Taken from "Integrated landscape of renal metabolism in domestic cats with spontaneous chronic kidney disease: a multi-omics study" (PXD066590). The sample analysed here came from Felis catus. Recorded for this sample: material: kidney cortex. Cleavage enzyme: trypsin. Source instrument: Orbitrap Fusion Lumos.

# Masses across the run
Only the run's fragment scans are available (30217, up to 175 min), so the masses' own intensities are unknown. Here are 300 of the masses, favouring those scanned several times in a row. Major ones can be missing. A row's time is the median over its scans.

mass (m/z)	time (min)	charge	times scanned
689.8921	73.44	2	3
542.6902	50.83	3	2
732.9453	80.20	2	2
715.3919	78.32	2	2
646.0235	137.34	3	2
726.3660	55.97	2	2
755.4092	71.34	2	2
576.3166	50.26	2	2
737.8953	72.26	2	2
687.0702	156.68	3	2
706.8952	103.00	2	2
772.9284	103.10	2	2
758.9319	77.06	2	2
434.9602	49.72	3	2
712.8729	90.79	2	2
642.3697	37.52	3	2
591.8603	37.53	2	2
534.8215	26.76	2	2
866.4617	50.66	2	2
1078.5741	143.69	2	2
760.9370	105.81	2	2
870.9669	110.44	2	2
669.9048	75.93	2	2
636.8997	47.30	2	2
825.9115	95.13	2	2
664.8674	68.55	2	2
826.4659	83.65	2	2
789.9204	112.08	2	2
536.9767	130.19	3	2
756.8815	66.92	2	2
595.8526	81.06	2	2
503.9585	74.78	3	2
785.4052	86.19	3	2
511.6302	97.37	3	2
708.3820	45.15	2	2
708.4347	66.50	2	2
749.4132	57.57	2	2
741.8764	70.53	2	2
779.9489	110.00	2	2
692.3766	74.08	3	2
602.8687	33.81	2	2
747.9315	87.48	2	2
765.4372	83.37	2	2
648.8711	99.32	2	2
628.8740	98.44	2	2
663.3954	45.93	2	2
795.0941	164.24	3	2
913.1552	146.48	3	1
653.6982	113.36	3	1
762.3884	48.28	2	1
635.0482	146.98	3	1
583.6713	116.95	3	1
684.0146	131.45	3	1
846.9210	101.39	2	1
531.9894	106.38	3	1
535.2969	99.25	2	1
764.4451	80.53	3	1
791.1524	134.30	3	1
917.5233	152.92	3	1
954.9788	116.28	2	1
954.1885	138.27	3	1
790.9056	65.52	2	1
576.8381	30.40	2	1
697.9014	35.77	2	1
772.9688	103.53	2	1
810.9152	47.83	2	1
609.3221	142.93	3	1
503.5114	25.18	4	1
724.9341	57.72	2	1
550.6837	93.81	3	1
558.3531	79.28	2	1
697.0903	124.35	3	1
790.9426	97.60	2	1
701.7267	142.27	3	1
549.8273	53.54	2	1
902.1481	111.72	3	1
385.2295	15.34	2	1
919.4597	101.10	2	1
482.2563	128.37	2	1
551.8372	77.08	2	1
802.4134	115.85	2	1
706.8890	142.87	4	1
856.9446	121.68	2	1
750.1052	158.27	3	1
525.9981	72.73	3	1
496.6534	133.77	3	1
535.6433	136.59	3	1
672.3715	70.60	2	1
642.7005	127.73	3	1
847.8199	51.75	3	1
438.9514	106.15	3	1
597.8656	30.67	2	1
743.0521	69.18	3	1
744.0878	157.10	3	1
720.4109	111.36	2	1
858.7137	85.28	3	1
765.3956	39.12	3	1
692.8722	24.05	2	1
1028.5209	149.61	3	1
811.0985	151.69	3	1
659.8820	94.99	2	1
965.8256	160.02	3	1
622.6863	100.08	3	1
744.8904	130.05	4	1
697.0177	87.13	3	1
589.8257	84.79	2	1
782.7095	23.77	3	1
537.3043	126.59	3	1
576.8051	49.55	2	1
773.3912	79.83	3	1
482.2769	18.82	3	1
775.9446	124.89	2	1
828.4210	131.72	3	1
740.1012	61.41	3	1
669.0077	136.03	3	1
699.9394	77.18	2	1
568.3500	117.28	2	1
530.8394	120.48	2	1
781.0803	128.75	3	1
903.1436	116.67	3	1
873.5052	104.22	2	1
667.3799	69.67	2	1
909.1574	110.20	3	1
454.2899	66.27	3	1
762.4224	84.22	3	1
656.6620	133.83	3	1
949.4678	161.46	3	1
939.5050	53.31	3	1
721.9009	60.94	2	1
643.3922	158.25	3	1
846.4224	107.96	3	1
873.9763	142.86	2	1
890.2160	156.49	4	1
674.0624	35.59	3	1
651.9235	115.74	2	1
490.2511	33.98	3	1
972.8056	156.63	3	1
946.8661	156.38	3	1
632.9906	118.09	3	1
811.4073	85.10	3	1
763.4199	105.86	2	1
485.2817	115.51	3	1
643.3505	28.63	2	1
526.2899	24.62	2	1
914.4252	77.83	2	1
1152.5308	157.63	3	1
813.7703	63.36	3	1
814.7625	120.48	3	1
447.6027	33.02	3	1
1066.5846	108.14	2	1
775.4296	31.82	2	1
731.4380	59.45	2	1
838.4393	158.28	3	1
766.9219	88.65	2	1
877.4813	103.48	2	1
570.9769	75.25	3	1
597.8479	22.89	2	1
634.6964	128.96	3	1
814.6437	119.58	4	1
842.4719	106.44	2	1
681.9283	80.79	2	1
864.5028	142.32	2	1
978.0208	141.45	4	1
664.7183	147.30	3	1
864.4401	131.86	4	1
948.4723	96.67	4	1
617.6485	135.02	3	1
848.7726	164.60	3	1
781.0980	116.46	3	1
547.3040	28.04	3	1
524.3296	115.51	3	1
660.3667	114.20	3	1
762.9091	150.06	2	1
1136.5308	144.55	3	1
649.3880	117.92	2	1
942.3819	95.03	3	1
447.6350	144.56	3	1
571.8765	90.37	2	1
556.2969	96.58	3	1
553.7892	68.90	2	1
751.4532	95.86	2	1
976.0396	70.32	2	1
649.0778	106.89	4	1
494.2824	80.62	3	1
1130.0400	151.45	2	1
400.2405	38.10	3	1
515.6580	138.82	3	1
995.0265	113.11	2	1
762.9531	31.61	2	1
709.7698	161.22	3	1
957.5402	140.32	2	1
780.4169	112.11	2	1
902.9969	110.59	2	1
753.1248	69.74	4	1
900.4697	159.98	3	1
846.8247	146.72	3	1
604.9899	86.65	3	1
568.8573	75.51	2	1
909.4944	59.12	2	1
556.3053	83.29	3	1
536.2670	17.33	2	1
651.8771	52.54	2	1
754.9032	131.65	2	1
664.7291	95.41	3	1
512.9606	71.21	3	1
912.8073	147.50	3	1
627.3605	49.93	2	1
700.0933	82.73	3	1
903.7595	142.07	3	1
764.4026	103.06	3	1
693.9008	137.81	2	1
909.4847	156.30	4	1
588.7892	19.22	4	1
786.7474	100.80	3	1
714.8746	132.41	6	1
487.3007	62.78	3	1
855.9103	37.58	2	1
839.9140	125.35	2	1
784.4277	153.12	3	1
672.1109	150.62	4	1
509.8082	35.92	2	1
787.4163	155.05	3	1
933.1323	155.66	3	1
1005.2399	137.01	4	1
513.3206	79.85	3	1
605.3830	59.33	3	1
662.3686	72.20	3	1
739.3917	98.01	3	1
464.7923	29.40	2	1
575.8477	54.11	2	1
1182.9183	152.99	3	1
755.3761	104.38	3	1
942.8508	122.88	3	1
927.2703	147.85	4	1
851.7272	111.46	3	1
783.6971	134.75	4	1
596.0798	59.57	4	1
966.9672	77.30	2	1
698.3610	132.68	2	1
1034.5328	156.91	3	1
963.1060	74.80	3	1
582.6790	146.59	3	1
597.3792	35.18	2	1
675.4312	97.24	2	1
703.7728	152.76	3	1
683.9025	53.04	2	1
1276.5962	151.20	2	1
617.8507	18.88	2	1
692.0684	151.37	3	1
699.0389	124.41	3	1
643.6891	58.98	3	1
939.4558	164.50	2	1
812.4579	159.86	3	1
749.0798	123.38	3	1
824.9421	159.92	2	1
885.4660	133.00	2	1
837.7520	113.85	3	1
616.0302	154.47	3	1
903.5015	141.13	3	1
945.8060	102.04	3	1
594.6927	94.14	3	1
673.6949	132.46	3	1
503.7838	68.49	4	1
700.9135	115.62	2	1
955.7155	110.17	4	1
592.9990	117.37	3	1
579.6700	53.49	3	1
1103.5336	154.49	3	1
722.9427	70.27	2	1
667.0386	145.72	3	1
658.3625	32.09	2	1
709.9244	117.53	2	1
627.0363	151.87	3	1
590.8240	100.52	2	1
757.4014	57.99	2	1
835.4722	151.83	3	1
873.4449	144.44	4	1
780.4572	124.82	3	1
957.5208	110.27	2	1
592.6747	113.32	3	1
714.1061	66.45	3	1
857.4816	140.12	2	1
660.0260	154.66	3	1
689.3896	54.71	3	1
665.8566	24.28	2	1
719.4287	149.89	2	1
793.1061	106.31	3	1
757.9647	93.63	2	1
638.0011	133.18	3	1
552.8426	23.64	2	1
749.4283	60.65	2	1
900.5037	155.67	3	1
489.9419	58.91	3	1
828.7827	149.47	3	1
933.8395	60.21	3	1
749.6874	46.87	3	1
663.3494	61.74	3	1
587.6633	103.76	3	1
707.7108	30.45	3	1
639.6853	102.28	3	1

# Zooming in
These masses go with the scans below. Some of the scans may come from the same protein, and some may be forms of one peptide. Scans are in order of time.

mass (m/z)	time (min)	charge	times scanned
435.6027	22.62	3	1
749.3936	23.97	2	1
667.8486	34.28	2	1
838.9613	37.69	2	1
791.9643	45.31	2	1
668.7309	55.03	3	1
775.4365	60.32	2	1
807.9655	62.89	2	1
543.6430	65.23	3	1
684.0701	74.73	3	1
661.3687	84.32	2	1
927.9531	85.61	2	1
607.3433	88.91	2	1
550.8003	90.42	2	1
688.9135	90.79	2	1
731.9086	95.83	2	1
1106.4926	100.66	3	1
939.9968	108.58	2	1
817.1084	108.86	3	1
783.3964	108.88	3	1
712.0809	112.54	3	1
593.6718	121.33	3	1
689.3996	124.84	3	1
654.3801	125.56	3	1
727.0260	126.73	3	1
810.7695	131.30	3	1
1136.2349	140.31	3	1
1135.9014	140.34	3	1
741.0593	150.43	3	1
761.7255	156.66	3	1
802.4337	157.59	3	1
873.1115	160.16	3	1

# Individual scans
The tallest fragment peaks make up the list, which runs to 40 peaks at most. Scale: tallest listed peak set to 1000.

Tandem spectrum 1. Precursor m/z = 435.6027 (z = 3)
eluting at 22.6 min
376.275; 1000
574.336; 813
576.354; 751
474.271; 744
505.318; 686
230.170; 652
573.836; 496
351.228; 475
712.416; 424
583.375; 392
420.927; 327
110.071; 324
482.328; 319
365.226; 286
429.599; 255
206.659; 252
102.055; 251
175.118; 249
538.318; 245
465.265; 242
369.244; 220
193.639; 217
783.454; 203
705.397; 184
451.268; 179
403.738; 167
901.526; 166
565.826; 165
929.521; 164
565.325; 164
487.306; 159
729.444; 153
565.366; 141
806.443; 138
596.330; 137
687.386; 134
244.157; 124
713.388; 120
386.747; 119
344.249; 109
Peptide: (+229.16)-RITEAEK(+229.16)
Estimated confidence: near certain
Source protein: FERM domain-containing protein (EZR, A0ABI7YAT5)
Fragment ions: immonium E at 102.055, b1²⁺ at 193.639, intact tag at 230.170, y2-H2O²⁺ at 244.157, b4²⁺ at 365.226, y1 at 376.275, prec-H2O³⁺ at 429.599, b6²⁺ at 465.265, b2-NH3 at 482.328, y2-H2O at 487.306, y2 at 505.318, y3 at 576.354, b3-NH3 at 583.375, y4-H2O at 687.386, y4 at 705.397, b4-NH3 at 712.416, b4 at 729.444, b5-NH3 at 783.454, y5 at 806.443, a6 at 901.526, b6 at 929.521

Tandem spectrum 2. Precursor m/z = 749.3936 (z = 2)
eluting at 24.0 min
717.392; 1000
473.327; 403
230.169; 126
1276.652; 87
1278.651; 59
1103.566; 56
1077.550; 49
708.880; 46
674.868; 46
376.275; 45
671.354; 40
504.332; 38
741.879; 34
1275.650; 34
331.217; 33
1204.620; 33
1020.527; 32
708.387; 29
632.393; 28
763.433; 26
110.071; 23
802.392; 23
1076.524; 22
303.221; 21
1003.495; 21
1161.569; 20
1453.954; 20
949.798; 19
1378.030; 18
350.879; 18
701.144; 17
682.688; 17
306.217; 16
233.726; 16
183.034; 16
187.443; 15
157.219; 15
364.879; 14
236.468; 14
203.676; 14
Peptide: (+229.16)-TM(+15.99)QEMQQK(+229.16)
Estimated confidence: very likely
Source protein: Actinin alpha 4 (ACTN4, A0ABI8AA22)
Fragment ions: intact tag at 230.169, a1 at 303.221, b1 at 331.217, y1 at 376.275, y2 at 504.332, y3 at 632.393, b4-CH4SO at 671.354, prec-CH4SO²⁺ at 717.392, y4 at 763.433, b5-CH4SO at 802.392, y6-NH3 at 1003.495, y6 at 1020.527, y7-CH4SO at 1103.566

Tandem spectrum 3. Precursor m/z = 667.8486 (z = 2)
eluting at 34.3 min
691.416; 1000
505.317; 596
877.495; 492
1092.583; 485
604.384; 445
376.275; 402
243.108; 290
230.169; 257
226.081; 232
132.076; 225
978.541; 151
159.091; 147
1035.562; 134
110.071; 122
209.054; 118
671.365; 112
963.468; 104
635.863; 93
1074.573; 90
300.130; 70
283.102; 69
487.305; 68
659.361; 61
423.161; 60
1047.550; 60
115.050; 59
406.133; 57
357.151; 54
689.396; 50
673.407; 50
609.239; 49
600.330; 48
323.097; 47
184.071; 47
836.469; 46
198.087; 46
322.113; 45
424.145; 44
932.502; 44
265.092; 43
Peptide: NQGGTWSVEK(+229.16)
Estimated confidence: near certain
Source protein: Methanethiol oxidase (SELENBP1, A0ABI7Z859)
Fragment ions: GG internal at 115.050, immonium W at 159.091, b2-NH3 at 226.081, intact tag at 230.169, b2 at 243.108, b3-NH3 at 283.102, b3 at 300.130, b4 at 357.151, y1 at 376.275, y2-H2O at 487.305, y2 at 505.317, y3 at 604.384, y4-H2O at 673.407, y4 at 691.416, y5 at 877.495, y6 at 978.541, y7 at 1035.562, y8-H2O at 1074.573, y8 at 1092.583

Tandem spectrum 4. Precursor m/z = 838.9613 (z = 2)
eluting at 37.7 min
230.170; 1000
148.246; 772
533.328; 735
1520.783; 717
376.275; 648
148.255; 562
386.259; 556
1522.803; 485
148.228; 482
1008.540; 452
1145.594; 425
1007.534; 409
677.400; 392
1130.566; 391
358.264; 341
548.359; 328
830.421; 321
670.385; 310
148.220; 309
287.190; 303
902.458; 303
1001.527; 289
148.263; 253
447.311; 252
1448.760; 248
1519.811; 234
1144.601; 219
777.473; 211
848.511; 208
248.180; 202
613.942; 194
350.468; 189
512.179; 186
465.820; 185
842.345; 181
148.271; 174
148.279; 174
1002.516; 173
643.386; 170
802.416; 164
Peptide: (+229.16)-GVFHC(+57.02)AVETAK(+229.16)
Estimated confidence: near certain
Source protein: Large ribosomal subunit protein bL12 oligomerization domain-containing protein (MRPL12, A0ABI7ZN58)
Fragment ions: intact tag at 230.170, b1 at 287.190, a2 at 358.264, y1 at 376.275, b2 at 386.259, y2 at 447.311, b3 at 533.328, y3 at 548.359, b4 at 670.385, y4 at 677.400, a5 at 802.416, b5 at 830.421, y7 at 1007.534, y7 isotope at 1008.540, y8 at 1144.601

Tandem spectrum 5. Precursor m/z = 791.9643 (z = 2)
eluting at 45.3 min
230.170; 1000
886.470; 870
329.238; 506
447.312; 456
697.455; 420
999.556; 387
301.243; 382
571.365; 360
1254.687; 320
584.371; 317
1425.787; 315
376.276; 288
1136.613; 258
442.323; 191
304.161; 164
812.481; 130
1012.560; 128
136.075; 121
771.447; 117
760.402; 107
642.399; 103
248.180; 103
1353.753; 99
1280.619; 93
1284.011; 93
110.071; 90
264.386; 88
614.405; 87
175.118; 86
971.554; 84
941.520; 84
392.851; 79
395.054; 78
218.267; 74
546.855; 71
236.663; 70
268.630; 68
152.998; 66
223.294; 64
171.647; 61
Peptide: (+229.16)-VIEAEDIHAK(+229.16)
Estimated confidence: near certain
Source protein: Methanethiol oxidase (SELENBP1, A0ABI7Z859)
Fragment ions: immonium H at 110.071, intact tag at 230.170, a1 at 301.243, b1 at 329.238, y1 at 376.276, b2 at 442.323, y2 at 447.312, b3 at 571.365, y3 at 584.371, a4 at 614.405, b4 at 642.399, y4 at 697.455, b5 at 771.447, y5 at 812.481, b6 at 886.470, y6 at 941.520, a7 at 971.554, b7 at 999.556, y7 at 1012.560, b8 at 1136.613, y9 at 1254.687

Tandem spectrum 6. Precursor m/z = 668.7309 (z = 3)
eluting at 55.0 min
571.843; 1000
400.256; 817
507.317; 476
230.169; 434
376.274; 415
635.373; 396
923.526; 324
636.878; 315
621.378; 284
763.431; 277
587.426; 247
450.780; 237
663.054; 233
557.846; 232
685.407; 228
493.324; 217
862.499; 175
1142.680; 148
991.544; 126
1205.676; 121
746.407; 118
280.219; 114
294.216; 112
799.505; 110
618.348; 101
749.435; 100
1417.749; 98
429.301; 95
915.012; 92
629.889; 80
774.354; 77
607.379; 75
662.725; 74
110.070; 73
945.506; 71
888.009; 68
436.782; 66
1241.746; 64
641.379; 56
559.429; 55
Peptide: (+229.16)-K(+229.16)PDTIEVQQMK(+229.16)
Estimated confidence: near certain
Source protein: FERM domain-containing protein (EZR, A0ABI7YAT5)
Fragment ions: intact tag at 230.169, b1²⁺ at 294.216, y1 at 376.274, b3²⁺ at 400.256, b4²⁺ at 450.780, y2 at 507.317, a1 at 559.429, b6²⁺ at 571.843, b1 at 587.426, y3-NH3 at 618.348, b7²⁺ at 621.378, y3 at 635.373, prec-H2O³⁺ at 662.725, prec-NH3³⁺ at 663.054, b8²⁺ at 685.407, y4-NH3 at 746.407, b9²⁺ at 749.435, y4 at 763.431, b3 at 799.505, y5 at 862.499, y6 at 991.544, b6 at 1142.680, y8 at 1205.676, b7 at 1241.746, y10 at 1417.749

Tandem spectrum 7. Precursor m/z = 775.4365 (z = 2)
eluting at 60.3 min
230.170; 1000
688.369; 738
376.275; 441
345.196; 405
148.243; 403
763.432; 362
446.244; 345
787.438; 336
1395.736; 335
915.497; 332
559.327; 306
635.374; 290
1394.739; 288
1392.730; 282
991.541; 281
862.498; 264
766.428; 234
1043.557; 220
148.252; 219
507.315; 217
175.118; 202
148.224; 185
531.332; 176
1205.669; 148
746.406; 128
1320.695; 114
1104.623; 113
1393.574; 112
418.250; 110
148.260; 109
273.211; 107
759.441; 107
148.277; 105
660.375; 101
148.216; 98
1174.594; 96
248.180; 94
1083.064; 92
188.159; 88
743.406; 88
Against scan 6, this peptide measures about 454.31 Da lighter. Recurring here: that scan's y1, y2, y3, y4, y5, y6 and y8. Shifted by that mass: that scan's b3 to 345.196 (b1 here), b6 to 688.369 (b4 here), b7 to 787.438 (b5 here).
Peptide: (+229.16)-DTIEVQQMK(+229.16)
Estimated confidence: near certain
Source protein: FERM domain-containing protein (EZR, A0ABI7YAT5)
Fragment ions: intact tag at 230.170, b1 at 345.196, y1 at 376.275, a2 at 418.250, b2 at 446.244, y2 at 507.315, a3 at 531.332, b3 at 559.327, y3 at 635.374, a4 at 660.375, b4 at 688.369, y4-NH3 at 746.406, a5 at 759.441, y4 at 763.432, prec-H2O²⁺ at 766.428, b5 at 787.438, y5 at 862.498, b6 at 915.497, y6 at 991.541, b7 at 1043.557, y7 at 1104.623, b8 at 1174.594, y8 at 1205.669

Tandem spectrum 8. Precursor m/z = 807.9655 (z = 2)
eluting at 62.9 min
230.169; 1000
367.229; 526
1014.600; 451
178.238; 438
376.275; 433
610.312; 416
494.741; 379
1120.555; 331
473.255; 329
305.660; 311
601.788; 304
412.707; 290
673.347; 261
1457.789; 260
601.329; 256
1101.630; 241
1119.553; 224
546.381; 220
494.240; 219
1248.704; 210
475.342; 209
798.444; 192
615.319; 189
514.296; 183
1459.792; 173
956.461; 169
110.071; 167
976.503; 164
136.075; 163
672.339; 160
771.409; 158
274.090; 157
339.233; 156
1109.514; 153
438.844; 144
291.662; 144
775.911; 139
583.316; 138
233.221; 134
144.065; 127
Peptide: (+229.16)-HFSPEEIAVK(+229.16)
Estimated confidence: near certain
Source protein: SHSP domain-containing protein (HSPB6, A0ABI7X2P6)
Fragment ions: immonium H at 110.071, intact tag at 230.169, a1 at 339.233, b1 at 367.229, y1 at 376.275, y2 at 475.342, b2 at 514.296, y3 at 546.381, b3-H2O at 583.316, b3 at 601.329, b6 at 956.461, y7 at 1014.600, y8 at 1101.630, y9 at 1248.704

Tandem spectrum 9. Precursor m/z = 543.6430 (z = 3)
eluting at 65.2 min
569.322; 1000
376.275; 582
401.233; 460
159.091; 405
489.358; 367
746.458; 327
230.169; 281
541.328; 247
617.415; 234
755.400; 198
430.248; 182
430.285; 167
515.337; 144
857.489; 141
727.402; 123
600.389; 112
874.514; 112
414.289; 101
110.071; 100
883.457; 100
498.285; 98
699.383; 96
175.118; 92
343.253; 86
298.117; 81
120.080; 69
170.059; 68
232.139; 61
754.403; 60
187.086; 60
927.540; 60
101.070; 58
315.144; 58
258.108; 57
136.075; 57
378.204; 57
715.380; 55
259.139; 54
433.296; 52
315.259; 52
Peptide: (+229.16)-GNPAWQEQLK(+229.16)
Estimated confidence: near certain
Source protein: Glutamate--tRNA ligase (EPRS1, A0ABI7W2Q3)
Fragment ions: immonium Q at 101.070, immonium W at 159.091, intact tag at 230.169, QE internal at 258.108, WQ internal at 315.144, y1 at 376.275, b2 at 401.233, y2 at 489.358, b3 at 498.285, a4 at 541.328, b4 at 569.322, y3-NH3 at 600.389, y3 at 617.415, a5 at 727.402, y4 at 746.458, b5 at 755.400, y5-NH3 at 857.489, y5 at 874.514, b6 at 883.457

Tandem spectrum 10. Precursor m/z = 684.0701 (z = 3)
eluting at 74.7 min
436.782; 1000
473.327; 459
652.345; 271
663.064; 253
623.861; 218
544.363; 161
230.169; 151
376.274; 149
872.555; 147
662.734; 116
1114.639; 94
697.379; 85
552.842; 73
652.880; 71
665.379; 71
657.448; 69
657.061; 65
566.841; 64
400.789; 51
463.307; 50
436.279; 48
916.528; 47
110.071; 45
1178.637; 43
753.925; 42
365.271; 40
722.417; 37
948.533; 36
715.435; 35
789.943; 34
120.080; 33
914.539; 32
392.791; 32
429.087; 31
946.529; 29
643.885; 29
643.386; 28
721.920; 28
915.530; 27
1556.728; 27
Peptide: (+229.16)-K(+229.16)GLDPYNM(+15.99)LAPK(+229.16)
Estimated confidence: near certain
Source protein: Cytochrome c oxidase subunit 5B, mitochondrial (COX5B, A0ABI7XDT4)
Fragment ions: intact tag at 230.169, y1 at 376.274, b4²⁺ at 436.782, y2 at 473.327, y3 at 544.363, b6²⁺ at 566.841, b7²⁺ at 623.861, y4 at 657.448, prec-CH4SO³⁺ at 662.734, prec-CH4SO³⁺ isotope at 663.064, b8²⁺ at 697.379, b9²⁺ at 753.925, b4 at 872.555, y8-CH4SO at 1114.639, y8 at 1178.637

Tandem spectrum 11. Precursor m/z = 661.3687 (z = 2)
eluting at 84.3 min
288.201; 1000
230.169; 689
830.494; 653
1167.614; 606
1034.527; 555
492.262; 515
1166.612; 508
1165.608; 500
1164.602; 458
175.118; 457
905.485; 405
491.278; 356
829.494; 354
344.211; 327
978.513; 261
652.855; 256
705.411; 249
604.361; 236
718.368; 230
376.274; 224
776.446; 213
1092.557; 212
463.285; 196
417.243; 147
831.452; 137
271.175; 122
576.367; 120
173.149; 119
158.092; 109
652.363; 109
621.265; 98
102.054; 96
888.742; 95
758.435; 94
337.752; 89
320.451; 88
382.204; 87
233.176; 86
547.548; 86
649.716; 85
Peptide: (+229.16)-NFITAEELR
Estimated confidence: near certain
Source protein: Actinin alpha 4 (ACTN4, A0ABI8AA22)
Fragment ions: immonium E at 102.054, y1-NH3 at 158.092, y1 at 175.118, intact tag at 230.169, y2-NH3 at 271.175, y2 at 288.201, b1 at 344.211, y3 at 417.243, a2 at 463.285, b2 at 491.278, a3 at 576.367, b3 at 604.361, prec-H2O²⁺ at 652.363, prec-NH3²⁺ at 652.855, b4 at 705.411, y6 at 718.368, b5-H2O at 758.435, b5 at 776.446, y7 at 831.452, b6 at 905.485, y8 at 978.513, b7 at 1034.527

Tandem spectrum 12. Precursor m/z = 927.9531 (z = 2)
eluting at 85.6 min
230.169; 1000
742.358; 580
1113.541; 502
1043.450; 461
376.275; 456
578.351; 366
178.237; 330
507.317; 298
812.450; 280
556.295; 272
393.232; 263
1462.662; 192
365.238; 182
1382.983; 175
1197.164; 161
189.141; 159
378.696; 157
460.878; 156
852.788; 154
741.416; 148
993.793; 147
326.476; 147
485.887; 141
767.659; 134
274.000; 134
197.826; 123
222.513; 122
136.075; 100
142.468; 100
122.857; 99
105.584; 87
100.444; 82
Peptide: (+229.16)-YYADGEDAYAMK(+229.16)
Estimated confidence: near certain
Source protein: N-terminal amino-acid N(alpha)-acetyltransferase NatA (NAA10, A0ABI7VTB8)
Fragment ions: immonium Y at 136.075, intact tag at 230.169, a1 at 365.238, y1 at 376.275, b1 at 393.232, y2 at 507.317, b2 at 556.295, y3 at 578.351, y4 at 741.416, b4 at 742.358, y5 at 812.450, b7 at 1043.450, y8 at 1113.541, y11 at 1462.662

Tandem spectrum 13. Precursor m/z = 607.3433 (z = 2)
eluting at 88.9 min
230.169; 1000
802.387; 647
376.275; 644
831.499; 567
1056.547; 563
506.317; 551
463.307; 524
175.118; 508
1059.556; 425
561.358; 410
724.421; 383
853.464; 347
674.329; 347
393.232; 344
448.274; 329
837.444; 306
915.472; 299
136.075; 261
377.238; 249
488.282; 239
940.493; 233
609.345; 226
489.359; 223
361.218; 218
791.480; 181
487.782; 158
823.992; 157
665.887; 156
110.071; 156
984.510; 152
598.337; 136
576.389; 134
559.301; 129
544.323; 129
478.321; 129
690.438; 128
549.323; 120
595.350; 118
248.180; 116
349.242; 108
Peptide: (+229.16)-FAIYESVR
Estimated confidence: near certain
Source protein: Large ribosomal subunit protein bL12 oligomerization domain-containing protein (MRPL12, A0ABI7ZN58)
Fragment ions: immonium Y at 136.075, y1 at 175.118, intact tag at 230.169, a1 at 349.242, y3 at 361.218, b1 at 377.238, b2 at 448.274, b3 at 561.358, prec-H2O²⁺ at 598.337, b4 at 724.421, y7 at 837.444, b5 at 853.464, b6 at 940.493

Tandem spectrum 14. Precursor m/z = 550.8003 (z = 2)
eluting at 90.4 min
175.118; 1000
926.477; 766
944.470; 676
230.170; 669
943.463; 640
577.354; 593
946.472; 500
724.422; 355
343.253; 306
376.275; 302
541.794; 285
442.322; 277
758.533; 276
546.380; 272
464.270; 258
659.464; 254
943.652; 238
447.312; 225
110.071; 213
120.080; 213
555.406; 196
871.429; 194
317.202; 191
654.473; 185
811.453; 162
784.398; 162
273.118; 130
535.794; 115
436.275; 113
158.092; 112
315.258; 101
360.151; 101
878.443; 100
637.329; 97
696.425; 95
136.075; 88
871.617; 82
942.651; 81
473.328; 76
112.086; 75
Peptide: (+229.16)-SFLFSDR
Estimated confidence: near certain
Source protein: Catalase (CAT, A0ABI7Z787)
Fragment ions: immonium R-NH3 at 112.086, immonium F at 120.080, y1-NH3 at 158.092, y1 at 175.118, intact tag at 230.170, y2-NH3 at 273.118, b1 at 317.202, y3-NH3 at 360.151, a2 at 436.275, b2 at 464.270, prec-H2O²⁺ at 541.794, b3 at 577.354, y5 at 637.329, a4 at 696.425, b4 at 724.422, y6 at 784.398, b5 at 811.453, b6 at 926.477

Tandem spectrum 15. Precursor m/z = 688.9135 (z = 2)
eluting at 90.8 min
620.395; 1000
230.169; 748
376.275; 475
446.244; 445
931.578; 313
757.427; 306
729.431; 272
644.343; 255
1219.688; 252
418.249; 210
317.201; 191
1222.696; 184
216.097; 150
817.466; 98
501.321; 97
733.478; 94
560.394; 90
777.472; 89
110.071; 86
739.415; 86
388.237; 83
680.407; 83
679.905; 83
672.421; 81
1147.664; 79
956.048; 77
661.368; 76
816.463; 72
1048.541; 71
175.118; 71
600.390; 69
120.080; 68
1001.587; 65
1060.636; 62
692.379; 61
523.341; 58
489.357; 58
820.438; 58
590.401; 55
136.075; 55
Peptide: (+229.16)-SEPTIPFK(+229.16)
Estimated confidence: near certain
Source protein: Glutamate--tRNA ligase (EPRS1, A0ABI7W2Q3)
Fragment ions: immonium F at 120.080, intact tag at 230.169, b1 at 317.201, y1 at 376.275, a2 at 418.249, b2 at 446.244, y2 at 523.341, y3 at 620.395, b4 at 644.343, prec-H2O²⁺ at 679.905, prec-H2O²⁺ isotope at 680.407, a5 at 729.431, y4 at 733.478, b5-H2O at 739.415, b5 at 757.427, y6 at 931.578

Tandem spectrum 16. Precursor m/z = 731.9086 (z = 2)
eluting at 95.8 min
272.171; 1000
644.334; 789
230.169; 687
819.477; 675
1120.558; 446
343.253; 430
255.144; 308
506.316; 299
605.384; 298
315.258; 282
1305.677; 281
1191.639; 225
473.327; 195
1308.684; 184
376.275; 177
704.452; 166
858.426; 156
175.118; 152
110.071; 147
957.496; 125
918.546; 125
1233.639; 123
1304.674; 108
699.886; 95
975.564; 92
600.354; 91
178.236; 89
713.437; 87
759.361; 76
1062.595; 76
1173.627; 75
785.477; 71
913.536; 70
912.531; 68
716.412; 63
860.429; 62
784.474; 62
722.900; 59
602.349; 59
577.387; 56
Peptide: (+229.16)-IYVVDVGSEPR
Estimated confidence: near certain
Source protein: Methanethiol oxidase (SELENBP1, A0ABI7Z859)
Fragment ions: y1 at 175.118, intact tag at 230.169, y2-NH3 at 255.144, y2 at 272.171, a1 at 315.258, b1 at 343.253, b2 at 506.316, a3 at 577.387, b3 at 605.384, y6 at 644.334, b4 at 704.452, prec-H2O²⁺ at 722.900, y7 at 759.361, b5 at 819.477, y8 at 858.426, b6 at 918.546, y9 at 957.496, b7 at 975.564, b8 at 1062.595, y10 at 1120.558, b9-H2O at 1173.627, b9 at 1191.639
Probably mixed in: (+229.16)-EIGAIAQVHAENGDLIAEGAK(+229.16)K(+229.16) [z=4] - y1 at 376.275, b4 at 600.354, b5 at 713.437, b6 at 784.474, b7 at 912.531

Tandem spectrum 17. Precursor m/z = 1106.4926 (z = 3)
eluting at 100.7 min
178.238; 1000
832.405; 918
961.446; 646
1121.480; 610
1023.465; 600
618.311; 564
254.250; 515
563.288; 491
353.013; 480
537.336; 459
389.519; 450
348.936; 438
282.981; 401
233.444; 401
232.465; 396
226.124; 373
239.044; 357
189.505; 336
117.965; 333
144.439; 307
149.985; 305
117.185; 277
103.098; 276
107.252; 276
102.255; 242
Peptide: (+229.16)-C(+57.02)IDVDEC(+57.02)AAPSEPC(+57.02)GPGHLC(+57.02)VNSPGSFR
Estimated confidence: toss-up
Source protein: Fibulin-1 (FBLN1, A0ABI7Y0U6), if the peptide is right
Fragment ions: y5 at 563.288, b3 at 618.311, b5 at 832.405, b6 at 961.446, y9 at 1023.465, b7 at 1121.480

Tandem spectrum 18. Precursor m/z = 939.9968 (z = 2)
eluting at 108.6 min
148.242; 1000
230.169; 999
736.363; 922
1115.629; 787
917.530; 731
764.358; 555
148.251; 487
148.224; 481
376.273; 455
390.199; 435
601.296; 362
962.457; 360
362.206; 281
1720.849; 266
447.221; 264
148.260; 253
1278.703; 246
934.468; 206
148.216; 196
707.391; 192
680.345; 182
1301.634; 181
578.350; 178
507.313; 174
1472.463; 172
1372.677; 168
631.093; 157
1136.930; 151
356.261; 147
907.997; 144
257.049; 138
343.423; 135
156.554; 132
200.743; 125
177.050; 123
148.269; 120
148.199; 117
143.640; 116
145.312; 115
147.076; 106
Peptide: (+229.16)-C(+57.02)GPGYPTPLEAMK(+229.16)
Estimated confidence: near certain
Source protein: Methanethiol oxidase (SELENBP1, A0ABI7Z859)
Fragment ions: intact tag at 230.169, a1 at 362.206, y1 at 376.273, b1 at 390.199, b2 at 447.221, y2 at 507.313, y3 at 578.350, b4 at 601.296, y4 at 707.391, a5 at 736.363, b5 at 764.358, y6 at 917.530, a7 at 934.468, b7 at 962.457, y8 at 1115.629, y9 at 1278.703, b10 at 1301.634, b11 at 1372.677

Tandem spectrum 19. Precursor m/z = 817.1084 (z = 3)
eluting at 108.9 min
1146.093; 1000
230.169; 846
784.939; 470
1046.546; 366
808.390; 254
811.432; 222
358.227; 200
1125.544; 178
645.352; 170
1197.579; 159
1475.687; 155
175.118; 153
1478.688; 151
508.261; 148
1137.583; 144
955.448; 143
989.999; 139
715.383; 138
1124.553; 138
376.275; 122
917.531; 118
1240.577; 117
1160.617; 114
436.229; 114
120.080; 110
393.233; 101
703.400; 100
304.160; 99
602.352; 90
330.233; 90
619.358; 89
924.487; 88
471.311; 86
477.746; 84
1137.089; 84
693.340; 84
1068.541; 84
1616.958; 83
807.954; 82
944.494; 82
Peptide: (+229.16)-QLMTLTNELSQARDENK(+229.16)
Estimated confidence: near certain
Source protein: FERM domain-containing protein (EZR, A0ABI7YAT5)
Fragment ions: intact tag at 230.169, a1 at 330.233, b1 at 358.227, y1 at 376.275, b2 at 471.311, b3 at 602.352, y3 at 619.358, y9²⁺ at 645.352, b4 at 703.400, prec-NH3³⁺ at 811.432, b6 at 917.531, y14²⁺ at 924.487, y6-NH3 at 944.494, y15²⁺ at 989.999, y16²⁺ at 1046.546, b8 at 1160.617

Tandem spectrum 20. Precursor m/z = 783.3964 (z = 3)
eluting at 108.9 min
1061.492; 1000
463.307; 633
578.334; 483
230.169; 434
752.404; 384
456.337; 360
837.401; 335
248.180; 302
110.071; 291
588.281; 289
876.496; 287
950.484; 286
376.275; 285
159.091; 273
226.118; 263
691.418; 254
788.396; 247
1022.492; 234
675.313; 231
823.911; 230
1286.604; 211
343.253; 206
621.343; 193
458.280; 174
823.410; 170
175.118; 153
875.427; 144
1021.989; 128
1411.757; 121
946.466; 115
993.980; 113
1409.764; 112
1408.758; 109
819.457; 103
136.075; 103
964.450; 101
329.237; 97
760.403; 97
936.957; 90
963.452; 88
Peptide: (+229.16)-GGEDSISADPQWGQLN(+0.98)SK(+229.16)
Estimated confidence: near certain
Source protein: Serpin domain-containing protein (SERPIND1, A0ABI8AET7)
Fragment ions: immonium W at 159.091, PQ internal at 226.118, intact tag at 230.169, y1 at 376.275, y2 at 463.307, y3 at 578.334, b4 at 588.281, b5 at 675.313, y4 at 691.418, a6 at 760.403, b6 at 788.396, b7 at 875.427, y6 at 876.496, b8 at 946.466, y16-H2O²⁺ at 993.980, y17-H2O²⁺ at 1022.492, b9 at 1061.492, b11 at 1286.604

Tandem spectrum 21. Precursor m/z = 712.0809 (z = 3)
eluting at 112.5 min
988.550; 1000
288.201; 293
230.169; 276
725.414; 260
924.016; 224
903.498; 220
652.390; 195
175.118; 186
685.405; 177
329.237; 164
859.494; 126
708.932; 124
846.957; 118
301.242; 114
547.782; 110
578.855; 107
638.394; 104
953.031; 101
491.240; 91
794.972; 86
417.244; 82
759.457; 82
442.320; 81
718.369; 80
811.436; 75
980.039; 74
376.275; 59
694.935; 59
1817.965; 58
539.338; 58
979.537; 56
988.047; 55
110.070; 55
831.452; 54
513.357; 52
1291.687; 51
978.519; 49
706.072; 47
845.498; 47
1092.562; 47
Relative to scan 11, the neutral mass is about 812.50 Da heavier. Shared peaks include scan 11's y1, y2, y3, y6, y7 and y8.
Peptide: (+229.16)-VLAGDK(+229.16)NFITAEELR
Estimated confidence: near certain
Source protein: Actinin alpha 4 (ACTN4, A0ABI8AA22)
Fragment ions: y1 at 175.118, intact tag at 230.169, y2 at 288.201, a1 at 301.242, b1 at 329.237, y3 at 417.244, b2 at 442.320, b3 at 513.357, b7²⁺ at 578.855, b8²⁺ at 652.390, b5 at 685.405, prec-H2O³⁺ at 706.072, b9²⁺ at 708.932, y6 at 718.369, y10²⁺ at 725.414, b10²⁺ at 759.457, b11²⁺ at 794.972, y12²⁺ at 811.436, y7 at 831.452, y13²⁺ at 846.957, b12²⁺ at 859.494, y14²⁺ at 903.498, b13²⁺ at 924.016, y8 at 978.519, y9 at 1092.562

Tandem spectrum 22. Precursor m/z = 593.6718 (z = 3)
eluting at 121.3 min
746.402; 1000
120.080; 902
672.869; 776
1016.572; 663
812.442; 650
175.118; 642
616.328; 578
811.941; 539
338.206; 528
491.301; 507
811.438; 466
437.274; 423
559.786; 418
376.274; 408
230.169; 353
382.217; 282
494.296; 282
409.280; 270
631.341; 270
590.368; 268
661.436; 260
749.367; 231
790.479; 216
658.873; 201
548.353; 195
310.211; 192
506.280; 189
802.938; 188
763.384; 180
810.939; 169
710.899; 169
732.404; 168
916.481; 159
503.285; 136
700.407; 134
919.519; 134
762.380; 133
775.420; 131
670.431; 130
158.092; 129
Peptide: (+229.16)-EFTRPEEIIFLR
Estimated confidence: near certain
Source protein: Fibulin-1 (FBLN1, A0ABI7Y0U6)
Fragment ions: immonium F at 120.080, y1-NH3 at 158.092, y1 at 175.118, intact tag at 230.169, b4²⁺ at 382.217, EIIF internal at 503.285, b2 at 506.280, y4 at 548.353, b7²⁺ at 559.786, b8²⁺ at 616.328, y5 at 661.436, b9²⁺ at 672.869, y11²⁺ at 710.899, b10²⁺ at 746.402, y6 at 790.479, b11²⁺ at 802.938, y7 at 919.519, y8 at 1016.572

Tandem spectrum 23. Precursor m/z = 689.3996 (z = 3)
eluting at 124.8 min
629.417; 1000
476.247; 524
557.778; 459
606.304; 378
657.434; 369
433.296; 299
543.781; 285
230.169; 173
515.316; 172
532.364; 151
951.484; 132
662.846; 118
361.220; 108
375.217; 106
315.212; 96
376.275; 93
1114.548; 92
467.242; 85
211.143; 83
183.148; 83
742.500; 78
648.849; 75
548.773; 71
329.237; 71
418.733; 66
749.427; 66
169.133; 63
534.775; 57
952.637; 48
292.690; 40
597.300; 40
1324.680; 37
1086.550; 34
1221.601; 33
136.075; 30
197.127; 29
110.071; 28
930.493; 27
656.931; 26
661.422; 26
Peptide: (+229.16)-VWPHSDYPLIPVGK(+229.16)
Estimated confidence: near certain
Source protein: Catalase (CAT, A0ABI7Z787)
Fragment ions: immonium H at 110.071, immonium Y at 136.075, PV-CO internal at 169.133, PL-CO internal at 183.148, PV internal at 197.127, PL internal at 211.143, intact tag at 230.169, y4²⁺ at 315.212, b1 at 329.237, b4²⁺ at 375.217, y1 at 376.275, b5²⁺ at 418.733, y2 at 433.296, b6-H2O²⁺ at 467.242, b6²⁺ at 476.247, b2 at 515.316, y3 at 532.364, b7-H2O²⁺ at 548.773, b7²⁺ at 557.778, b8-H2O²⁺ at 597.300, b8²⁺ at 606.304, y4 at 629.417, b9²⁺ at 662.846, y5 at 742.500, b4 at 749.427, b6 at 951.484, y7 at 952.637, a7 at 1086.550, b7 at 1114.548, b9 at 1324.680

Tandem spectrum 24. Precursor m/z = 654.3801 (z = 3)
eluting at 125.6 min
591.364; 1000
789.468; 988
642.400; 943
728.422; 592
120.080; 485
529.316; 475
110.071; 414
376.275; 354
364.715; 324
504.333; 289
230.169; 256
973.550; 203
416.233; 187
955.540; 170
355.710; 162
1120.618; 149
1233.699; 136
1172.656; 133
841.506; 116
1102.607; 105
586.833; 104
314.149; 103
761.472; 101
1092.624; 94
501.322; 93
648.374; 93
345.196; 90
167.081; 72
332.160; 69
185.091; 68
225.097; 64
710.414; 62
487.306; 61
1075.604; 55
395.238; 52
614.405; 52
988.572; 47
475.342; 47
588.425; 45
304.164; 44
Peptide: (+229.16)-DALLFPSFIHSQK(+229.16)
Estimated confidence: toss-up
Other possibilities: (+229.16)-DAILFPSFIHSQK(+229.16) (toss-up)
Source protein: Catalase (CAT, A0ABI7Z787)
Fragment ions, taking the likeliest candidate: immonium H at 110.071, immonium F at 120.080, PS-H2O internal at 167.081, PS internal at 185.091, HS internal at 225.097, intact tag at 230.169, FPS-H2O internal at 314.149, FPS internal at 332.160, b1 at 345.196, y4-H2O²⁺ at 355.710, y4²⁺ at 364.715, y1 at 376.275, b2 at 416.233, y2-NH3 at 487.306, a3 at 501.322, y2 at 504.333, b3 at 529.316, y8²⁺ at 586.833, y3 at 591.364, a4 at 614.405, b4 at 642.400, prec-H2O³⁺ at 648.374, y4-H2O at 710.414, y4 at 728.422, a5 at 761.472, b5 at 789.468, y5 at 841.506, b7-H2O at 955.540, b7 at 973.550, y6 at 988.572, y7 at 1075.604, a8 at 1092.624, b8-H2O at 1102.607, b8 at 1120.618, y8 at 1172.656, b9 at 1233.699

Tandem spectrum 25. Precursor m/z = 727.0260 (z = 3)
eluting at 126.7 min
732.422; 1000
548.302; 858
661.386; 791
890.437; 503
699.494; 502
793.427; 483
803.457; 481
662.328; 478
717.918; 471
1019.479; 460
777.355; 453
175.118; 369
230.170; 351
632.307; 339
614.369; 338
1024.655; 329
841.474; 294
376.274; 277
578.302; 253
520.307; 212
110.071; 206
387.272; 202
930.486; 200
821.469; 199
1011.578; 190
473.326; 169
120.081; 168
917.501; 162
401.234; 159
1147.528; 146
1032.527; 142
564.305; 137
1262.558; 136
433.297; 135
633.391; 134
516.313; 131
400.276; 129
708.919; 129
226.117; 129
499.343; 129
Peptide: (+229.16)-GNFLAANDQELDC(+57.02)DVLR
Estimated confidence: near certain
Source protein: Serpin domain-containing protein (SERPIND1, A0ABI8AET7)
Fragment ions: immonium F at 120.081, y1 at 175.118, intact tag at 230.170, y3 at 387.272, b2 at 401.234, a3 at 520.307, b3 at 548.302, a4 at 633.391, b4 at 661.386, y5 at 662.328, b5 at 732.422, y6 at 777.355, b6 at 803.457, y7 at 890.437, b7 at 917.501, y8 at 1019.479, b8 at 1032.527, y9 at 1147.528, y10 at 1262.558
Probably mixed in: (+229.16)-FTISDHPQPIDPLLK(+229.16) [z=3] - y1 at 376.274, y4 at 699.494, b5 at 793.427, b6 at 930.486, y7 at 1024.655

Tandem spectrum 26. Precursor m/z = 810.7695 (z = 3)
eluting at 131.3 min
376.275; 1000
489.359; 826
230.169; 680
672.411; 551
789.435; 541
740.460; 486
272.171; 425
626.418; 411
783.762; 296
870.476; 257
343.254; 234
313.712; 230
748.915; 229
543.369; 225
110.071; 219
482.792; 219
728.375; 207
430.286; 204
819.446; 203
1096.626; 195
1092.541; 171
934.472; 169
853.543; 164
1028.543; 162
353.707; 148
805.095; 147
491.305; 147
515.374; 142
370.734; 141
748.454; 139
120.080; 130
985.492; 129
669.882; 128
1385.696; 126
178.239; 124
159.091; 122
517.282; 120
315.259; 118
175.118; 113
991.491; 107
Peptide: (+229.16)-ISIEM(+15.99)N(+0.98)GTLEDQLNHLK(+229.16)
Estimated confidence: near certain
Source protein: Actinin alpha 4 (ACTN4, A0ABI8AA22)
Fragment ions: immonium H at 110.071, intact tag at 230.169, y3²⁺ at 313.712, a1 at 315.259, b1 at 343.254, y4²⁺ at 370.734, y1 at 376.275, b2 at 430.286, y6-NH3²⁺ at 482.792, y2 at 489.359, y6²⁺ at 491.305, a3 at 515.374, b3 at 543.369, y3 at 626.418, y9²⁺ at 669.882, b4 at 672.411, y4 at 740.460, y11²⁺ at 748.915, prec-CH4SO³⁺ at 789.435, prec-NH3³⁺ at 805.095, b5 at 819.446, y5 at 853.543, b6-CH4SO at 870.476, b6 at 934.472, b7 at 991.491, b8-CH4SO at 1028.543, b8 at 1092.541, y7 at 1096.626, b11-CH4SO at 1385.696

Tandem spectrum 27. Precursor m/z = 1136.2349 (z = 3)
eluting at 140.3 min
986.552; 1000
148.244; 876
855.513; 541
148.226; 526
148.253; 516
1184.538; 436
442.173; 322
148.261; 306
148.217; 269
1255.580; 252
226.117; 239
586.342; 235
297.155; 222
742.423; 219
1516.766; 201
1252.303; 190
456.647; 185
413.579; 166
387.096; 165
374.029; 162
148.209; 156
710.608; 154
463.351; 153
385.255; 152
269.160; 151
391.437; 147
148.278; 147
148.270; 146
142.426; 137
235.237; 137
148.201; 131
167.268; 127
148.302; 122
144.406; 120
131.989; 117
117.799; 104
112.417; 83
Peptide: (+229.16)-IQDVGLMPM(+15.99)GGTVPGAAPAAAAPEEAEEDIPR isolated at M+1
Estimated confidence: long shot
Other possibilities: (+229.16)-IQDVGLMPMGGTVP(+15.99)GAAPAAAAPEEAEEDIPR isolated at M+1 (long shot)
Source protein: Large ribosomal subunit protein bL12 oligomerization domain-containing protein (MRPL12, A0ABI7ZN58), if the peptide is right
Fragment ions, taking the likeliest candidate: PGA internal at 226.117, PGAA internal at 297.155, y3 at 385.255, b3 at 586.342, b5 at 742.423, b6 at 855.513, b7 at 986.552, y10 at 1184.538, y11 at 1255.580

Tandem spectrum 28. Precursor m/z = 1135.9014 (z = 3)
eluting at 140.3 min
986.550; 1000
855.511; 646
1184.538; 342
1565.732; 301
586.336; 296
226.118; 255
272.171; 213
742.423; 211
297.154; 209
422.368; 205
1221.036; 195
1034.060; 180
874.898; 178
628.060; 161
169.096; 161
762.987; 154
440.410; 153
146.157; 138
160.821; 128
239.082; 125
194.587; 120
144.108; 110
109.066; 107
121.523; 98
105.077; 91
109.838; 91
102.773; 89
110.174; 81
Peptide: (+229.16)-IQDVGLMPM(+15.99)GGTVPGAAPAAAAPEEAEEDIPR
Estimated confidence: toss-up
Source protein: Large ribosomal subunit protein bL12 oligomerization domain-containing protein (MRPL12, A0ABI7ZN58), if the peptide is right
Fragment ions: AP internal at 169.096, PGA internal at 226.118, y2 at 272.171, PGAA internal at 297.154, b3 at 586.336, b5 at 742.423, b6 at 855.511, b7 at 986.550, y10 at 1184.538, y15 at 1565.732

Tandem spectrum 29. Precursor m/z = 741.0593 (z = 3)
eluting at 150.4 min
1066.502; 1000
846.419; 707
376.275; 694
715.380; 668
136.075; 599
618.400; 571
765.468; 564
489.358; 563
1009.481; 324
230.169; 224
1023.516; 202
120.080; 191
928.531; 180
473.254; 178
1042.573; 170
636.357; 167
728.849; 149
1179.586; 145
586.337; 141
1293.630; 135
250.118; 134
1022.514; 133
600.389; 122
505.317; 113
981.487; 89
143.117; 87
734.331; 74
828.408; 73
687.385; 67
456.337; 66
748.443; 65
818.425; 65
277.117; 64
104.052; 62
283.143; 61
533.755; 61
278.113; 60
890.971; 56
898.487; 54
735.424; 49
Peptide: (+229.16)-QDLEMYGINYFEIK(+229.16)
Estimated confidence: near certain
Source protein: FERM domain-containing protein (EZR, A0ABI7YAT5)
Fragment ions: immonium M at 104.052, immonium F at 120.080, immonium Y at 136.075, intact tag at 230.169, NY-CO internal at 250.118, FE internal at 277.117, NY internal at 278.113, y1 at 376.275, b2 at 473.254, y2 at 489.358, b3 at 586.337, y3-H2O at 600.389, y3 at 618.400, a4 at 687.385, b4 at 715.380, y4-NH3 at 748.443, y4 at 765.468, a5 at 818.425, b5-H2O at 828.408, b5 at 846.419, y5 at 928.531, a6 at 981.487, b6 at 1009.481, y6 at 1042.573, b7 at 1066.502, b8 at 1179.586, b9 at 1293.630

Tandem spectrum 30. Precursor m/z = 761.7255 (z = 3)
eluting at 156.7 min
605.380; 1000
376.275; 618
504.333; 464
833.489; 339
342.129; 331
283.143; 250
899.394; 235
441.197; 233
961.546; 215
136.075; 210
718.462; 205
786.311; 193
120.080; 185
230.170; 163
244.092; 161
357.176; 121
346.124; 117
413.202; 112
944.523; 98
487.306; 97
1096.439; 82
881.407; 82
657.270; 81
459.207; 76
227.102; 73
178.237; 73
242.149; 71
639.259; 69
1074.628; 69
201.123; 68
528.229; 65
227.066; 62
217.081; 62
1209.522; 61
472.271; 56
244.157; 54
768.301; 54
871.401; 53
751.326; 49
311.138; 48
Peptide: FYPEDVSEELIQDITQK(+229.16)
Estimated confidence: near certain
Source protein: FERM domain-containing protein (EZR, A0ABI7YAT5)
Fragment ions: immonium F at 120.080, immonium Y at 136.075, SE internal at 217.081, PE internal at 227.102, intact tag at 230.170, IQ internal at 242.149, QD internal at 244.092, y2-NH3²⁺ at 244.157, a2 at 283.143, b2 at 311.138, PED internal at 342.129, SEE internal at 346.124, IQD internal at 357.176, y1 at 376.275, PEDV internal at 441.197, SEEL internal at 459.207, y6-H2O²⁺ at 472.271, y2-NH3 at 487.306, y2 at 504.333, PEDVS internal at 528.229, y3 at 605.380, PEDVSE internal at 657.270, y4 at 718.462, b6 at 751.326, y5 at 833.489, y6-NH3 at 944.523, y6 at 961.546, y7 at 1074.628, b9 at 1096.439, b10 at 1209.522

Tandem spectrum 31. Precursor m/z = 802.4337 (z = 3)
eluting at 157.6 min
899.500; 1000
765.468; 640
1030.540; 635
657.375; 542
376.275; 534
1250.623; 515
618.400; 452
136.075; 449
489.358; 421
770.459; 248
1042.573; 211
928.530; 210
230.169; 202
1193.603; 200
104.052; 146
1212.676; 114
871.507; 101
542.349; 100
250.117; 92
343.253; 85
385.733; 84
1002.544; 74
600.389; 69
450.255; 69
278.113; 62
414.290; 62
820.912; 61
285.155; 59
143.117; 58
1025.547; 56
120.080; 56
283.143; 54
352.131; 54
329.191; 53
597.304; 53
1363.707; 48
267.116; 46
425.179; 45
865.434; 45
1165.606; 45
Relative to scan 29, this peptide measures about 184.12 Da heavier. The peaks in common include that scan's y1, y2, y3, y4, y5 and y6. Shifted by that mass: that scan's b2 to 657.375 (b4 here), b3 to 770.459 (b5 here), b4 to 899.500 (b6 here), b5 to 1030.540 (b7 here), b6 to 1193.603 (b8 here).
Peptide: (+229.16)-IAQDLEMYGINYFEIK(+229.16)
Estimated confidence: near certain
Source protein: FERM domain-containing protein (EZR, A0ABI7YAT5)
Fragment ions: immonium M at 104.052, immonium F at 120.080, immonium Y at 136.075, intact tag at 230.169, NY-CO internal at 250.117, NY internal at 278.113, GIN internal at 285.155, b1 at 343.253, MYG internal at 352.131, y1 at 376.275, b2 at 414.290, NYF internal at 425.179, y2 at 489.358, b3 at 542.349, y3-H2O at 600.389, y3 at 618.400, b4 at 657.375, y4 at 765.468, b5 at 770.459, a6 at 871.507, b6 at 899.500, y5 at 928.530, a7 at 1002.544, y6-NH3 at 1025.547, b7 at 1030.540, y6 at 1042.573, a8 at 1165.606, b8 at 1193.603, y8 at 1212.676, b9 at 1250.623, b10 at 1363.707

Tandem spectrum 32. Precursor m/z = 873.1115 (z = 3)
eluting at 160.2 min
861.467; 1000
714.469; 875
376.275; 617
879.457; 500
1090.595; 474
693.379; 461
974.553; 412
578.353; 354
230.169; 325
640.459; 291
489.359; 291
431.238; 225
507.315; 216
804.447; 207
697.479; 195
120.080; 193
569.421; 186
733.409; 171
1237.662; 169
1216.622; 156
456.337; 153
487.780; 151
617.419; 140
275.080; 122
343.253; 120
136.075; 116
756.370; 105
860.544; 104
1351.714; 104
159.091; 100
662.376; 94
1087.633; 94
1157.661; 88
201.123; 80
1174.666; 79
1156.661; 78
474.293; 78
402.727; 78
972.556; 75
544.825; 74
Peptide: (+229.16)-LLLAGYDDFNC(+57.02)NIWDAMK(+229.16)
Estimated confidence: near certain
Source protein: G protein subunit beta 2 (GNB2, A0ABI7WBD1)
Fragment ions: immonium F at 120.080, immonium Y at 136.075, immonium W at 159.091, intact tag at 230.169, NC(+57.02) internal at 275.080, b1 at 343.253, y1 at 376.275, b2 at 456.337, y2 at 507.315, b3 at 569.421, y3 at 578.353, b4 at 640.459, y4 at 693.379, b5 at 697.479, b6 at 860.544, y5 at 879.457, b8 at 1090.595, b9 at 1237.662, b10 at 1351.714
Probably mixed in: (+229.16)-MITSAAGIISLLDEEEPQLK(+229.16) [z=3] - b2 at 474.293, y2 at 489.359, y3 at 617.419, b4 at 662.376, y4 at 714.469, b5 at 733.409, b6 at 804.447, b7 at 861.467, y6 at 972.556, b8 at 974.553, b9 at 1087.633, b10 at 1174.666, y8 at 1216.622

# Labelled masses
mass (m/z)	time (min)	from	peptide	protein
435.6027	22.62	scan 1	(+229.16)-RITEAEK(+229.16)	EZR
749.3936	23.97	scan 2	(+229.16)-TM(+15.99)QEMQQK(+229.16)	ACTN4
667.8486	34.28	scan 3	NQGGTWSVEK(+229.16)	SELENBP1
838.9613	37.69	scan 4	(+229.16)-GVFHC(+57.02)AVETAK(+229.16)	MRPL12
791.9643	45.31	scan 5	(+229.16)-VIEAEDIHAK(+229.16)	SELENBP1
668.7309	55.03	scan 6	(+229.16)-K(+229.16)PDTIEVQQMK(+229.16)	EZR
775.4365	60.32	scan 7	(+229.16)-DTIEVQQMK(+229.16)	EZR
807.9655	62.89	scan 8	(+229.16)-HFSPEEIAVK(+229.16)	HSPB6
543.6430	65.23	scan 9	(+229.16)-GNPAWQEQLK(+229.16)	EPRS1
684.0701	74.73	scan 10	(+229.16)-K(+229.16)GLDPYNM(+15.99)LAPK(+229.16)	COX5B
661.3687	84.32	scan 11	(+229.16)-NFITAEELR	ACTN4
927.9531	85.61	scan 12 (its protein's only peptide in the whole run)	(+229.16)-YYADGEDAYAMK(+229.16)	NAA10 (rests on one peptide)
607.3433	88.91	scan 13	(+229.16)-FAIYESVR	MRPL12
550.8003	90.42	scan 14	(+229.16)-SFLFSDR	CAT
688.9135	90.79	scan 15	(+229.16)-SEPTIPFK(+229.16)	EPRS1
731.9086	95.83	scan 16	(+229.16)-IYVVDVGSEPR	SELENBP1
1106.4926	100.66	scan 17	(+229.16)-C(+57.02)IDVDEC(+57.02)AAPSEPC(+57.02)GPGHLC(+57.02)VNSPGSFR (uncertain)	FBLN1, if the peptide is right
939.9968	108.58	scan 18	(+229.16)-C(+57.02)GPGYPTPLEAMK(+229.16)	SELENBP1
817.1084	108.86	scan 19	(+229.16)-QLMTLTNELSQARDENK(+229.16)	EZR
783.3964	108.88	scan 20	(+229.16)-GGEDSISADPQWGQLN(+0.98)SK(+229.16)	SERPIND1
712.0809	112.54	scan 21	(+229.16)-VLAGDK(+229.16)NFITAEELR	ACTN4
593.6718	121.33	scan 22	(+229.16)-EFTRPEEIIFLR	FBLN1
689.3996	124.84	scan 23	(+229.16)-VWPHSDYPLIPVGK(+229.16)	CAT
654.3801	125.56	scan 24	(+229.16)-DALLFPSFIHSQK(+229.16) (I or L uncertain)	CAT
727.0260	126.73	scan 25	(+229.16)-GNFLAANDQELDC(+57.02)DVLR	SERPIND1
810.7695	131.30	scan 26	(+229.16)-ISIEM(+15.99)N(+0.98)GTLEDQLNHLK(+229.16)	ACTN4
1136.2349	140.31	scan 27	(+229.16)-IQDVGLMPM(+15.99)GGTVPGAAPAAAAPEEAEEDIPR isolated at M+1 (only a guess)	MRPL12, if the peptide is right
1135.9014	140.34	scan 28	(+229.16)-IQDVGLMPM(+15.99)GGTVPGAAPAAAAPEEAEEDIPR (uncertain)	MRPL12, if the peptide is right
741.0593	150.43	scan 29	(+229.16)-QDLEMYGINYFEIK(+229.16)	EZR
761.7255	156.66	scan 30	FYPEDVSEELIQDITQK(+229.16)	EZR
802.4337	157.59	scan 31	(+229.16)-IAQDLEMYGINYFEIK(+229.16)	EZR
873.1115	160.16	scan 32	(+229.16)-LLLAGYDDFNC(+57.02)NIWDAMK(+229.16)	GNB2

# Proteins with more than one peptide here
- Scans 1, 6, 7, 19, 29, 30 and 31: 7 peptides of FERM domain-containing protein (EZR, A0ABI7YAT5). These scans cover residues 84-100, 194-209, 296-306, 517-523 and 530-546 of its 586 residues.
- Scans 2, 11, 21 and 26: 4 peptides of Actinin alpha 4 (ACTN4, A0ABI8AA22). These scans cover residues 437-444, 788-804 and 967-981 of its 1078 residues.
- Scans 3, 5, 16 and 18: 4 peptides of Methanethiol oxidase (SELENBP1, A0ABI7Z859). These scans cover residues 17-29, 113-123, 130-139 and 289-298 of its 481 residues.
- Scans 4 and 13: 2 peptides of Large ribosomal subunit protein bL12 oligomerization domain-containing protein (MRPL12, A0ABI7ZN58). These scans cover residues 208-215 and 365-375 of its 416 residues. Scans 27 and 28 may belong here too.
- Scans 9 and 15: 2 peptides of Glutamate--tRNA ligase (EPRS1, A0ABI7W2Q3). These scans cover residues 130-139 and 733-740 of its 1576 residues.
- Scans 14, 23 and 24: 3 peptides of Catalase (CAT, A0ABI7Z787). These scans cover residues 207-219, 247-253 and 352-365 of its 577 residues.
- Scans 20 and 25: 2 peptides of Serpin domain-containing protein (SERPIND1, A0ABI8AET7). These scans cover residues 30-47 and 327-343 of its 496 residues.